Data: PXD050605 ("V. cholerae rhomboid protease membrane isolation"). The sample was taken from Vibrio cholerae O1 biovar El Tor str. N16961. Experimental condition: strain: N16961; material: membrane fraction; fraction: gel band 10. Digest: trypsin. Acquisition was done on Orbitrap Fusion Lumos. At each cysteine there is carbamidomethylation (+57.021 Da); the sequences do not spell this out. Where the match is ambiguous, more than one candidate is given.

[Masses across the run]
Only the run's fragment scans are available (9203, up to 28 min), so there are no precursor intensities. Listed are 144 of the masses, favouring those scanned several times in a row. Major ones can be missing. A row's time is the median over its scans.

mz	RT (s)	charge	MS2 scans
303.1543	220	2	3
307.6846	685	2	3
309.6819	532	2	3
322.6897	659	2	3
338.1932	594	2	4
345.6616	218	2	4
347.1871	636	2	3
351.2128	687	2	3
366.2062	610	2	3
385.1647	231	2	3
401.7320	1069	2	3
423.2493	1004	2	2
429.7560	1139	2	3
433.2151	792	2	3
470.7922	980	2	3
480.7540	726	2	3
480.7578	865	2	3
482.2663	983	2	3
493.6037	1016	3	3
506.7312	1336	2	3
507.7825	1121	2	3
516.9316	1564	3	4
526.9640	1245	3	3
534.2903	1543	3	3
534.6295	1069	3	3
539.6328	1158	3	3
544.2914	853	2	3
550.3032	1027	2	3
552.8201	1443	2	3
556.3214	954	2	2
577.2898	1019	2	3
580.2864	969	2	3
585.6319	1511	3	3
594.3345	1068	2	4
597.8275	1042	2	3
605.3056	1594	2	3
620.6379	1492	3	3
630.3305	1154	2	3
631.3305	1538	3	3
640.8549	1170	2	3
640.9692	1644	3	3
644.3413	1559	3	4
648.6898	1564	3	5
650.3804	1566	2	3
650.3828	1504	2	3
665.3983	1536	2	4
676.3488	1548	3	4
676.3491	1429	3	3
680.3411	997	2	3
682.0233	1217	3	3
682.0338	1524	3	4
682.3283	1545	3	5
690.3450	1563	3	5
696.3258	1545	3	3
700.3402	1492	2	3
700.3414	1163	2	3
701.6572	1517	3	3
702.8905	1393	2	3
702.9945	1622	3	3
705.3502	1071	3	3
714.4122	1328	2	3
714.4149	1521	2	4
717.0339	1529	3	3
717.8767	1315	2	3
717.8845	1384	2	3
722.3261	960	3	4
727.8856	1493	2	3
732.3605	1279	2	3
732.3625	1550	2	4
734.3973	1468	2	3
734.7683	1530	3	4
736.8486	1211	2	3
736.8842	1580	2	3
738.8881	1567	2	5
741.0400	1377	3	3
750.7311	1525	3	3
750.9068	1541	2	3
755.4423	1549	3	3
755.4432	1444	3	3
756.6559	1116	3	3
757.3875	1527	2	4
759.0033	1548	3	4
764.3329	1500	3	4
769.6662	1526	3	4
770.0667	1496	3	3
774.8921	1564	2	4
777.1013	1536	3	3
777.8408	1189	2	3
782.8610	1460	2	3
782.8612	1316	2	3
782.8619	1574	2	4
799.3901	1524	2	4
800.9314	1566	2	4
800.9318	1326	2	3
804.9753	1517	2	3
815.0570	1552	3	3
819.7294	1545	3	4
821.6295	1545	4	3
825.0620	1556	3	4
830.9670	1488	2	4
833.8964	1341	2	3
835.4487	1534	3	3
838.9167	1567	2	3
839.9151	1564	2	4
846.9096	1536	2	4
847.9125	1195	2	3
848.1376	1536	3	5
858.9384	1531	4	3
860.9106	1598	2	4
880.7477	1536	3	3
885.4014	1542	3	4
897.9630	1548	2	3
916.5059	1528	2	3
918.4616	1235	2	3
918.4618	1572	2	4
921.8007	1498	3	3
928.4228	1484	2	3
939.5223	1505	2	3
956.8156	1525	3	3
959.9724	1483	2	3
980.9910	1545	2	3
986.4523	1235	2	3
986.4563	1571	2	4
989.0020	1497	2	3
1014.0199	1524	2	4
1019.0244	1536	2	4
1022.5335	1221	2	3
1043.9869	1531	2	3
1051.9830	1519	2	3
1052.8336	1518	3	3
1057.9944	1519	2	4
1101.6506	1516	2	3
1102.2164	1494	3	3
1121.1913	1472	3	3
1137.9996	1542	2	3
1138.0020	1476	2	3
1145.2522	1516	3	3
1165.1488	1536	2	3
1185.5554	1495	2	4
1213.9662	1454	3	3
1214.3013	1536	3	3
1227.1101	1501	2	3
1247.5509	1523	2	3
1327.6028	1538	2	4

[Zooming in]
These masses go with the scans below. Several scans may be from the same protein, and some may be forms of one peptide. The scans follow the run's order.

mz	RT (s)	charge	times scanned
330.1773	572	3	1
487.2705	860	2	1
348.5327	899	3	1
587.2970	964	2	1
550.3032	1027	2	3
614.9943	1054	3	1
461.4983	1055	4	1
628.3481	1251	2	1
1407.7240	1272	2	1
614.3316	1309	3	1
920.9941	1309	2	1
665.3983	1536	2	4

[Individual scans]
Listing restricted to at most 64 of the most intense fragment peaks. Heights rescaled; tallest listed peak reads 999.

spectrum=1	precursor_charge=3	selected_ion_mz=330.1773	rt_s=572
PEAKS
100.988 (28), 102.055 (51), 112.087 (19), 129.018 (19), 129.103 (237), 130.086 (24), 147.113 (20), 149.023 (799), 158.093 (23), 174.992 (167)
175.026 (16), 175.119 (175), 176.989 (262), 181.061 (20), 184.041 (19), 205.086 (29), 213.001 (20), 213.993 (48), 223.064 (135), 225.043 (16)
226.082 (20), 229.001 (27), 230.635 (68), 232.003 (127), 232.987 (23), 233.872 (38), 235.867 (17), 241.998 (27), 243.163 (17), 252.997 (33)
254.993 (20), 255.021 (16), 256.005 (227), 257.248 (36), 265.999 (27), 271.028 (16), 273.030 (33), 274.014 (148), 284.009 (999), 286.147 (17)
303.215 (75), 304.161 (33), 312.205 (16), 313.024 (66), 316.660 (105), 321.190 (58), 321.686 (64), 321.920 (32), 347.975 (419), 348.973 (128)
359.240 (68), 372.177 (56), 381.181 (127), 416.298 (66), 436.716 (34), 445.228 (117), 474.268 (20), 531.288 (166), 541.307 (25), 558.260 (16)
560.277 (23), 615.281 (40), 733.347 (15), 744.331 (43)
Explained peaks:
175.119 → y1 +R
304.161 → y2 +E
230.635 → y3^2 +R
316.660 → y5^2 +GD
381.181 → y6^2 +E
445.228 → y7^2 +K
158.093 → y1-NH3
558.260 → y4-NH3
615.281 → y5-NH3
744.331 → y6-NH3
372.177 → y6-H2O^2
436.716 → y7-NH3^2
102.055 → imm. E
112.087 → imm. R-NH3
Top candidate: VKEGDRER [probable, 90%]
From: Large ribosomal subunit protein bL19 (rplS, Q9KUF7)

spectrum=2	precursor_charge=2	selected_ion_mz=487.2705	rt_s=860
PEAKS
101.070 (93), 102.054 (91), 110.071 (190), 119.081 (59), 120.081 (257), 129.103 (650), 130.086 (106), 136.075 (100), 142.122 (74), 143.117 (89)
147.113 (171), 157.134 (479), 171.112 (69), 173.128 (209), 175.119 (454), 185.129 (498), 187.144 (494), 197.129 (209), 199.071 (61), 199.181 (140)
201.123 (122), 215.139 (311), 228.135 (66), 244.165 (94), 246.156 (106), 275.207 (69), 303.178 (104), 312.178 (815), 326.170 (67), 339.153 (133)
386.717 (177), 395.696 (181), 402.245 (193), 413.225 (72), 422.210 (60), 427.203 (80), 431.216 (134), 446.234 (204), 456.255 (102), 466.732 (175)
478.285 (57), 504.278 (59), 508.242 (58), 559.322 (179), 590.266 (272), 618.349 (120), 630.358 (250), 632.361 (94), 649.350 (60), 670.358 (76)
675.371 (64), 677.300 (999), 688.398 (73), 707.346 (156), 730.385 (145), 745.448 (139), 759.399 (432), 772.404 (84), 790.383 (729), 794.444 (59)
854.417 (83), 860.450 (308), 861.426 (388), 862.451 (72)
Explained peaks:
175.119 → y1 +R
246.156 → y2 +A
446.234 → y4 +AE
559.322 → y5 +I
630.358 → y6 +A
759.399 → y7 +E
860.450 → y8 +T
215.139 → b2 +IT
422.210 → y8-NH3^2
197.129 → b2-H2O
326.170 → b3-H2O
187.144 → a2
102.054 → imm. E
Top candidate: ITEAIAEAR [confident, 99%]
From: Transcription elongation factor GreA (greA, Q9KU89)

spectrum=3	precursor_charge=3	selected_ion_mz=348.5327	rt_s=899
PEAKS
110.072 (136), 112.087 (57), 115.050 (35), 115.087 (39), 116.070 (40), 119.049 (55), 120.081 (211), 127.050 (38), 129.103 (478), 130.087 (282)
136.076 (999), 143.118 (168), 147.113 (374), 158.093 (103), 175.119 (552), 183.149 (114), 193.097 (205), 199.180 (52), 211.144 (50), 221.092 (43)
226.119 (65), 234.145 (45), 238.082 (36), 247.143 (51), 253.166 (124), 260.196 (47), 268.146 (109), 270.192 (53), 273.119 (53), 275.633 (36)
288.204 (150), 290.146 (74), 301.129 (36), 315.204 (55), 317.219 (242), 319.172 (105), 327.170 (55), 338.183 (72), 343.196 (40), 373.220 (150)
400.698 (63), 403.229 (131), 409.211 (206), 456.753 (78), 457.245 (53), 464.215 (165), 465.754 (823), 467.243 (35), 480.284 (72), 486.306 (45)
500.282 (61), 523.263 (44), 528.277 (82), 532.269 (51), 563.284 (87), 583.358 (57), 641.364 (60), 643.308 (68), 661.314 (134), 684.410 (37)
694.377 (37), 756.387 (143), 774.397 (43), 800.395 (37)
Explained peaks:
175.119 → y1 +R
290.146 → y2 +D
403.229 → y3 +L
532.269 → y4 +E
661.314 → y5 +E
409.211 → y6^2 +R
465.754 → y7^2 +L
641.364 → b5
158.093 → y1-NH3
273.119 → y2-NH3
643.308 → y5-H2O
800.395 → y6-NH3
400.698 → y6-NH3^2
456.753 → y7-H2O^2
457.245 → y7-NH3^2
199.180 → a2
528.277 → LREE internal
112.087 → imm. R-NH3
Top candidate: LLREELDR [confident, 99%]
From: Transcription elongation factor GreA (greA, Q9KU89)
Another precursor seems to contribute: GYKDVYGIK, charge 3, m/z 348.19; its peaks: y1 147.113, b2 221.092, y2 260.196, y3 317.219, b4 464.215, y4 480.284, b5 563.284, y6 694.377

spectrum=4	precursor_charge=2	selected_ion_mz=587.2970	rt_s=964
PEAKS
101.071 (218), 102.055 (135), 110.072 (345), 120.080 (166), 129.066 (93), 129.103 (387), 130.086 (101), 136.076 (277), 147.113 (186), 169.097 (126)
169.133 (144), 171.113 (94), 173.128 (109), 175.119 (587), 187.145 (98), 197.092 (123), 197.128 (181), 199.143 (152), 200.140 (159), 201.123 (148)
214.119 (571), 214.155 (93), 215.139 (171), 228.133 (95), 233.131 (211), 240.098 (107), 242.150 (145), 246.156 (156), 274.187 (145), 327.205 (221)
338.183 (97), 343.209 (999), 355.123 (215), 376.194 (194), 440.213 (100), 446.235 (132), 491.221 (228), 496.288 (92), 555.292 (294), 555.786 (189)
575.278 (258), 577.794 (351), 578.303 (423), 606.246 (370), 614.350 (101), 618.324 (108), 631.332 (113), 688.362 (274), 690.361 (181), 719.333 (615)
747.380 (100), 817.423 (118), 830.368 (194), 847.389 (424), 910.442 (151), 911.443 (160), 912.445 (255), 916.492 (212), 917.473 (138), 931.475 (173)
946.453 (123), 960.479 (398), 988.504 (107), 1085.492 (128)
Explained peaks:
175.119 → y1 +R
376.194 → y3 +SN
491.221 → y4 +D
606.246 → y5 +D
719.333 → y6 +I
847.389 → y7 +Q
960.479 → y8 +L
214.119 → b2 +VN
327.205 → b3 +L
830.368 → y7-NH3
197.092 → b2-NH3
101.071 → imm. Q
Top candidate: VNLQIDDSNR [confident, 99%]
From: ATP-binding protein Uup (uup, Q9KRZ7)

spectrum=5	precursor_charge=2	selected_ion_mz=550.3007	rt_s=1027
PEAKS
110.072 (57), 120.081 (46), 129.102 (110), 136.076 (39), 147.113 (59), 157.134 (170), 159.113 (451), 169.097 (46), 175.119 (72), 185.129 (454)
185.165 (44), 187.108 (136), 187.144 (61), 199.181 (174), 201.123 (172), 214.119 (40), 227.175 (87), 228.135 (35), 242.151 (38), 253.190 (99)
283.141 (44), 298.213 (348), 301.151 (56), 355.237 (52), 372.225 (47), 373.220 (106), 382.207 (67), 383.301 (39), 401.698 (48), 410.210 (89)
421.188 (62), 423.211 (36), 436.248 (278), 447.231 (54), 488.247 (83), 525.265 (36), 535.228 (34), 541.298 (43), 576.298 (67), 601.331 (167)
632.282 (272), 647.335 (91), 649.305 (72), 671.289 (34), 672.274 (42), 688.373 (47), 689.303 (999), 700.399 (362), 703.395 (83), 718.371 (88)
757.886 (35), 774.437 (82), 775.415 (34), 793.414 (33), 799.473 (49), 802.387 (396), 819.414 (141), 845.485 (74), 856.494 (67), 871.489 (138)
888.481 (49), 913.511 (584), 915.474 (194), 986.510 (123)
Explained peaks:
147.113 → y1 +K
421.188 → y4 +GCG
535.228 → y5 +N
632.282 → y6 +P
689.303 → y7 +G
802.387 → y8 +I
401.698 → y8^2
915.474 → y9 +L
986.510 → y10 +A
185.129 → b2 +IA
298.213 → b3 +L
129.102 → y1-H2O
187.108 → y2-NH3
672.274 → y7-NH3
157.134 → a2
541.298 → prec-H2O^2
199.181 → LI-CO internal
227.175 → LI internal
355.237 → ALIG internal
382.207 → IGPN internal
Top candidate: IALIGPNGCGK [confident, 99%]
From: ATP-binding protein Uup (uup, Q9KRZ7)
Another precursor seems to contribute: SVGGVVIDTPR, charge 2, m/z 550.31; its peaks: y1 175.119, b4 301.151, y3 373.220, y4 488.247, y5 601.331, y6 700.399, y7 799.473, y8 856.494, y9 913.511

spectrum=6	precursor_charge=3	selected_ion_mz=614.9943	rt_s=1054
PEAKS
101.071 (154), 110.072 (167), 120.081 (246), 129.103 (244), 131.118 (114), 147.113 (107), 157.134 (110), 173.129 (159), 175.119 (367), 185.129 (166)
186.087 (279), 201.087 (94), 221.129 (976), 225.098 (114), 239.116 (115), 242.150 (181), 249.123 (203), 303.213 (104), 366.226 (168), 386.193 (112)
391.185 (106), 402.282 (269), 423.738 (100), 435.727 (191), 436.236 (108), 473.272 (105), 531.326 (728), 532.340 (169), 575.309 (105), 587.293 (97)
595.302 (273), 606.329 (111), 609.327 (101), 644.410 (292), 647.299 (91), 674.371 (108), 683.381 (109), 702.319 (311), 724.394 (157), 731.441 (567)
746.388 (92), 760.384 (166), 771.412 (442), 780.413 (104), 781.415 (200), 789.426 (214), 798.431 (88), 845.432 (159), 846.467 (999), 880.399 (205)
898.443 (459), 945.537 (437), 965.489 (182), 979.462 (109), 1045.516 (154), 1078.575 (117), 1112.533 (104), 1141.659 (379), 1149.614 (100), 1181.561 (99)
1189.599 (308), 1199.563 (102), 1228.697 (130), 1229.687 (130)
Explained peaks:
175.119 → y1 +R
303.213 → y2 +K
402.282 → y3 +V
531.326 → y4 +E
644.410 → y5 +I
731.441 → y6 +S
366.226 → y6^2
846.467 → y7 +D
423.738 → y7^2
945.537 → y8 +V
473.272 → y8^2
1141.659 → y10 +PV
1228.697 → y11 +S
683.381 → y12^2 +H
249.123 → b2 +TF
702.319 → b6
898.443 → b8 +PV
1112.533 → b10 +VD
1199.563 → b11 +S
674.371 → y12-H2O^2
391.185 → b7-H2O^2
1181.561 → b11-H2O
221.129 → a2
225.098 → HS internal
239.116 → TH internal
101.071 → imm. Q
110.072 → imm. H
120.081 → imm. F
Top candidate: TFQTHSPVVDSIEVKR [confident, 99%]
From: Large ribosomal subunit protein bL19 (rplS, Q9KUF7)

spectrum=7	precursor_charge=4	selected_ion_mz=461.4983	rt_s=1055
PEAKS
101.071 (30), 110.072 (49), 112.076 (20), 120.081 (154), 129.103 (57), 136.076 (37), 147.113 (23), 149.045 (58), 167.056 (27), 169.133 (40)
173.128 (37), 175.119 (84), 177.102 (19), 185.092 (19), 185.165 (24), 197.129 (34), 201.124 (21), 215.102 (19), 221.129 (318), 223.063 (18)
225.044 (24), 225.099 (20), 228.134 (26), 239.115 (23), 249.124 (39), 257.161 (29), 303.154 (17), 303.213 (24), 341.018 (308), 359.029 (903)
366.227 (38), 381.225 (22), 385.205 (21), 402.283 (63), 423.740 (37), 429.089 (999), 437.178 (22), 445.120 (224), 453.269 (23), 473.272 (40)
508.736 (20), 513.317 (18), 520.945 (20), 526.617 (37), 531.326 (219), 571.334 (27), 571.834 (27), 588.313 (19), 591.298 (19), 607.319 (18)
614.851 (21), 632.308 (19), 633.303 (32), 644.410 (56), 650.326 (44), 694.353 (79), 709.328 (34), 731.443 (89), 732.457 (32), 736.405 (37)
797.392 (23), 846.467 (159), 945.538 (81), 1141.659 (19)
Same neutral mass as scan 6, at another charge and at about the same time. Shared peaks include that scan's y5, y6, y6^2, y7, y7^2, y8, y8^2 and y10.
Explained peaks:
175.119 → y1 +R
303.213 → y2 +K
402.283 → y3 +V
531.326 → y4 +E
644.410 → y5 +I
731.443 → y6 +S
366.227 → y6^2
846.467 → y7 +D
423.740 → y7^2
945.538 → y8 +V
473.272 → y8^2
1141.659 → y10 +PV
571.334 → y10^2
381.225 → y10^3
614.851 → y11^2 +S
249.124 → b2 +TF
513.317 → y4-H2O
257.161 → y4-H2O^2
221.129 → a2
101.071 → imm. Q
110.072 → imm. H
120.081 → imm. F
571.834 → y10^2 iso1
Top candidate: TFQTHSPVVDSIEVKR [confident, 99%]
From: Large ribosomal subunit protein bL19 (rplS, Q9KUF7)

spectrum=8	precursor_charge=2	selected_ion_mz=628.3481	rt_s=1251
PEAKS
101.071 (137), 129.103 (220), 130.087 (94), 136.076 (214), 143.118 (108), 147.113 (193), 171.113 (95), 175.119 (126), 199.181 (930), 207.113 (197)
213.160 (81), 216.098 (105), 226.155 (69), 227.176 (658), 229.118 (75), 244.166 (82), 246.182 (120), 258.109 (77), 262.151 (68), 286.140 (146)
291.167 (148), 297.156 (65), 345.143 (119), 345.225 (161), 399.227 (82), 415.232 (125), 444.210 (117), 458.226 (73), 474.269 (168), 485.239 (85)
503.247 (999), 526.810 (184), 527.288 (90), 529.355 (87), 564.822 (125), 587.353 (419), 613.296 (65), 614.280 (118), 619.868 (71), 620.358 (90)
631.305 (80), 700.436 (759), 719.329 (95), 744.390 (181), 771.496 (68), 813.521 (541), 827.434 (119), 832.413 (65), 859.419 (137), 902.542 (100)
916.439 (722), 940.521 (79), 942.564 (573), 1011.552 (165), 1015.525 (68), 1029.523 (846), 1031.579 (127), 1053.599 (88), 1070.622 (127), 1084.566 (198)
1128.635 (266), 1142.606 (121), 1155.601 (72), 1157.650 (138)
Explained peaks:
147.113 → y1 +K
291.167 → y3 +SG
503.247 → y5 +PD
631.305 → y6 +Q
744.390 → y7 +L
859.419 → y8 +D
916.439 → y9 +G
1029.523 → y10 +L
1142.606 → y11 +L
227.176 → b2 +IL
129.103 → y1-H2O
130.087 → y1-NH3
485.239 → y5-H2O
613.296 → y6-H2O
614.280 → y6-NH3
199.181 → a2
143.118 → LG-CO internal
171.113 → LG internal
229.118 → DL internal
286.140 → LGD internal
399.227 → LLGD internal
101.071 → imm. Q
Top candidate: ILLGDLQPDSGK [confident, 99%]
From: ATP-binding protein Uup (uup, Q9KRZ7)

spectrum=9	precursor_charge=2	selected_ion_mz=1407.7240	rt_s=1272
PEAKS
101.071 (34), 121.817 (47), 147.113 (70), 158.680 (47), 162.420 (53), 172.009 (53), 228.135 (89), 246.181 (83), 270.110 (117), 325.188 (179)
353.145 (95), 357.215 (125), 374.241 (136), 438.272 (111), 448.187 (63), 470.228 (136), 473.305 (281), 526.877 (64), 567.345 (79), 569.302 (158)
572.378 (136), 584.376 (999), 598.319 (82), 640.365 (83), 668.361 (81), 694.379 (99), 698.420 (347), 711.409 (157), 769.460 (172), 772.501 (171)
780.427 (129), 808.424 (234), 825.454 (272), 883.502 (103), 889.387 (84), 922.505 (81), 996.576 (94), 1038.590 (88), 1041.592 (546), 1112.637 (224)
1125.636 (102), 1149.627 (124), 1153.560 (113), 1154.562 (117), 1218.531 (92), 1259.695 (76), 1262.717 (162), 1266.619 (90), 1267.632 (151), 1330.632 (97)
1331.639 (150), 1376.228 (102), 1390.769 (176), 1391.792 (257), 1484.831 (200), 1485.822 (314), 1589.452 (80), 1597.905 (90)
Explained peaks:
147.113 → y1 +K
246.181 → y2 +V
374.241 → y3 +Q
473.305 → y4 +V
572.378 → y5 +V
772.501 → y7 +TV
1041.592 → y10 +PGD
1112.637 → y11 +A
1259.695 → y12 +F
694.379 → y13^2 +Q
1484.831 → y14 +P
1597.905 → y15 +L
1330.632 → b11
357.215 → y3-NH3
270.110 → PGD internal
470.228 → PGDTV internal
101.071 → imm. Q
1331.639 → b11 iso1
1485.822 → y14 iso1
Top candidate: ALEQEQM[+15.9949]KQDLPQFAPGDTVVVQVK [confident, 99%]
From: Large ribosomal subunit protein bL19 (rplS, Q9KUF7)

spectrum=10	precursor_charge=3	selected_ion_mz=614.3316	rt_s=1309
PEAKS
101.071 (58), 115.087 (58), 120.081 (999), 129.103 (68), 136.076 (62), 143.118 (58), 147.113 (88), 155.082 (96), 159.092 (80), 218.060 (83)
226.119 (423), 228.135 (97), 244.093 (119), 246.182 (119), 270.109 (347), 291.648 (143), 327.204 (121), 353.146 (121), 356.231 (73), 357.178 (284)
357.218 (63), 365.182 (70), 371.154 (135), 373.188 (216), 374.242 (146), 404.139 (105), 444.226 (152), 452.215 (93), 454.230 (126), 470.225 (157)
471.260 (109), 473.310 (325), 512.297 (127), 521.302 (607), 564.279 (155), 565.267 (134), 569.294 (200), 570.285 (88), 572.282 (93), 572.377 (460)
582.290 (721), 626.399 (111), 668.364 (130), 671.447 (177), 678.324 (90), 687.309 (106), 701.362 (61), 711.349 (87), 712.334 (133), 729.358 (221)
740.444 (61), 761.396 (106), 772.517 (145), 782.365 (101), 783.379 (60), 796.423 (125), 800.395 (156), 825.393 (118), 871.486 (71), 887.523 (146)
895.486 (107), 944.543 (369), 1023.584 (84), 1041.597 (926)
Compared with scan 9, the neutral mass is about 973.46 Da lighter. The peaks in common include that scan's y1, y2, y3, y4, y5 and y10. Shifted by that mass: scan 9's b11 to 357.178 (b3 here).
Explained peaks:
147.113 → y1 +K
246.182 → y2 +V
374.242 → y3 +Q
473.310 → y4 +V
572.377 → y5 +V
671.447 → y6 +V
887.523 → y8 +DT
944.543 → y9 +G
1041.597 → y10 +P
521.302 → y10^2
244.093 → b2 +QD
357.178 → b3 +L
454.230 → b4 +P
582.290 → b5 +Q
729.358 → b6 +F
800.395 → b7 +A
129.103 → y1-H2O
356.231 → y3-H2O
357.218 → y3-NH3
1023.584 → y10-H2O
512.297 → y10-H2O^2
564.279 → b5-H2O
565.267 → b5-NH3
711.349 → b6-H2O
712.334 → b6-NH3
101.071 → a1
701.362 → a6
155.082 → PG internal
226.119 → PQ internal
228.135 → VQ internal
270.109 → PGD internal
327.204 → VVQ internal
371.154 → PGDT internal
373.188 → PQF internal
444.226 → PQFA internal
470.225 → PGDTV internal
569.294 → PGDTVV internal
120.081 → imm. F
Top candidate: QDLPQFAPGDTVVVQVK [confident, 99%]
From: Large ribosomal subunit protein bL19 (rplS, Q9KUF7)

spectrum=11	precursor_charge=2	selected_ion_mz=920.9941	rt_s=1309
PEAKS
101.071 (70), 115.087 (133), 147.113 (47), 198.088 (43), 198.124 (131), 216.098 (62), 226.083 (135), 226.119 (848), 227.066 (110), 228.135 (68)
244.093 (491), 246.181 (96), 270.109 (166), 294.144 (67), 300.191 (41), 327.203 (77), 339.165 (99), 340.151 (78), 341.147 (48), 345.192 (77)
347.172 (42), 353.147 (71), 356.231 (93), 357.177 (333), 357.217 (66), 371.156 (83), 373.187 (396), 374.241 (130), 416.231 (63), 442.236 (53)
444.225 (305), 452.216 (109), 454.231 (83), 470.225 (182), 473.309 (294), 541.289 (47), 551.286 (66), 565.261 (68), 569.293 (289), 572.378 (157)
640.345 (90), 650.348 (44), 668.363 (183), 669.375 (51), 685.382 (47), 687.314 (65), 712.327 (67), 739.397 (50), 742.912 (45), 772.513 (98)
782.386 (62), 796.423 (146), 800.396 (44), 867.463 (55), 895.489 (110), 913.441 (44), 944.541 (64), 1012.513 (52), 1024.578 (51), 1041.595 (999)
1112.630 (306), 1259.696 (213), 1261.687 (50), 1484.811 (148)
The same neutral mass as scan 10, in a different charge state and at about the same time. Recurring here: that scan's b7, y1, y2, y3, y4, y5, y9 and y10.
Explained peaks:
147.113 → y1 +K
246.181 → y2 +V
374.241 → y3 +Q
473.309 → y4 +V
572.378 → y5 +V
944.541 → y9
1041.595 → y10 +P
1112.630 → y11 +A
1259.696 → y12 +F
1484.811 → y14 +PQ
742.912 → y14^2
244.093 → b2 +QD
357.177 → b3 +L
454.231 → b4 +P
800.396 → b7 +QFA
356.231 → y3-H2O
357.217 → y3-NH3
1024.578 → y10-NH3
685.382 → y13-H2O^2
226.083 → b2-H2O
227.066 → b2-NH3
339.165 → b3-H2O
340.151 → b3-NH3
565.261 → b5-NH3
712.327 → b6-NH3
782.386 → b7-H2O
101.071 → a1
216.098 → a2
198.124 → PQ-CO internal
226.119 → PQ internal
228.135 → VQ internal
270.109 → PGD internal
300.191 → TVV internal
327.203 → VVQ internal
341.147 → APGD internal
347.172 → QFA internal
371.156 → PGDT internal
373.187 → PQF internal
444.225 → PQFA internal
470.225 → PGDTV internal
569.293 → PGDTVV internal
Top candidate: QDLPQFAPGDTVVVQVK [confident, 99%]
From: Large ribosomal subunit protein bL19 (rplS, Q9KUF7)

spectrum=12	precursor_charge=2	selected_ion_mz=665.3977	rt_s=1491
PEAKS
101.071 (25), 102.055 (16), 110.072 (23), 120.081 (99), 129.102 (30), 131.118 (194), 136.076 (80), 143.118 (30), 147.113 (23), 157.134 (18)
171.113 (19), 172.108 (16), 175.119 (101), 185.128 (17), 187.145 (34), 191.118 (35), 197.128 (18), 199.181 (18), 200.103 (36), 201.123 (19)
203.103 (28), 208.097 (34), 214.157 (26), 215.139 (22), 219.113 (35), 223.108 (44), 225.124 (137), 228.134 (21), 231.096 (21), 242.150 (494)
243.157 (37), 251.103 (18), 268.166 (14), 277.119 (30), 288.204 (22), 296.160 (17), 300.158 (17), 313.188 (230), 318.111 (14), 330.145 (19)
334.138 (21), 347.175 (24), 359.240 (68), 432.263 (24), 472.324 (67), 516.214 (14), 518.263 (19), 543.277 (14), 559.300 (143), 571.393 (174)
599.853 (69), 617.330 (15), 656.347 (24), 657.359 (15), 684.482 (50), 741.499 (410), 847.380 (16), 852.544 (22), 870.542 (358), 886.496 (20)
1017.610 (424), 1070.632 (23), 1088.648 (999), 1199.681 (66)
Explained peaks:
175.119 → y1 +R
288.204 → y2 +I
359.240 → y3 +A
472.324 → y4 +I
571.393 → y5 +V
684.482 → y6 +I
741.499 → y7 +G
870.542 → y8 +E
1017.610 → y9 +F
1088.648 → y10 +A
242.150 → b2 +LQ
313.188 → b3 +A
1070.632 → y10-H2O
1199.681 → y11-NH3
599.853 → y11-H2O^2
225.124 → b2-NH3
296.160 → b3-NH3
214.157 → a2
143.118 → GI-CO internal
157.134 → IA-CO internal
171.113 → GI internal
172.108 → QA-CO internal
185.128 → IA internal
191.118 → AF-CO internal
200.103 → QA internal
219.113 → AF internal
277.119 → FE internal
300.158 → EGI internal
334.138 → FEG internal
101.071 → imm. Q
102.055 → imm. E
120.081 → imm. F
Top candidate: LQAFEGIVIAIR [confident, 99%]
From: Large ribosomal subunit protein bL19 (rplS, Q9KUF7)

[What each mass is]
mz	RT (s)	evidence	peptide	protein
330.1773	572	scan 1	VKEGDRER	rplS
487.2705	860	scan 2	ITEAIAEAR	greA
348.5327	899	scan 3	LLREELDR	greA
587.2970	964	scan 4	VNLQIDDSNR	uup
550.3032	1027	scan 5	IALIGPNGCGK	uup
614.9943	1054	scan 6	TFQTHSPVVDSIEVKR	rplS
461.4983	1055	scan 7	TFQTHSPVVDSIEVKR	rplS
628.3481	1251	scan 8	ILLGDLQPDSGK	uup
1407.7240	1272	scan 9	ALEQEQM[+15.9949]KQDLPQFAPGDTVVVQVK	rplS
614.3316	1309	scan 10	QDLPQFAPGDTVVVQVK	rplS
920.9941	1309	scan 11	QDLPQFAPGDTVVVQVK	rplS
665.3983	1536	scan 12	LQAFEGIVIAIR	rplS

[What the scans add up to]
- Scans 1, 6, 7, 9, 10, 11 and 12: 5 peptides of Large ribosomal subunit protein bL19 (rplS, Q9KUF7). These scans cover residues 7-51 and 73-88 of its 117 residues.
- Scans 2 and 3: 2 peptides of Transcription elongation factor GreA (greA, Q9KU89). These scans cover residues 13-20 and 28-36 of its 157 residues.
- Scans 4, 5 and 8: 3 peptides of ATP-binding protein Uup (uup, Q9KRZ7). These scans cover residues 305-314, 348-358 and 364-375 of its 639 residues.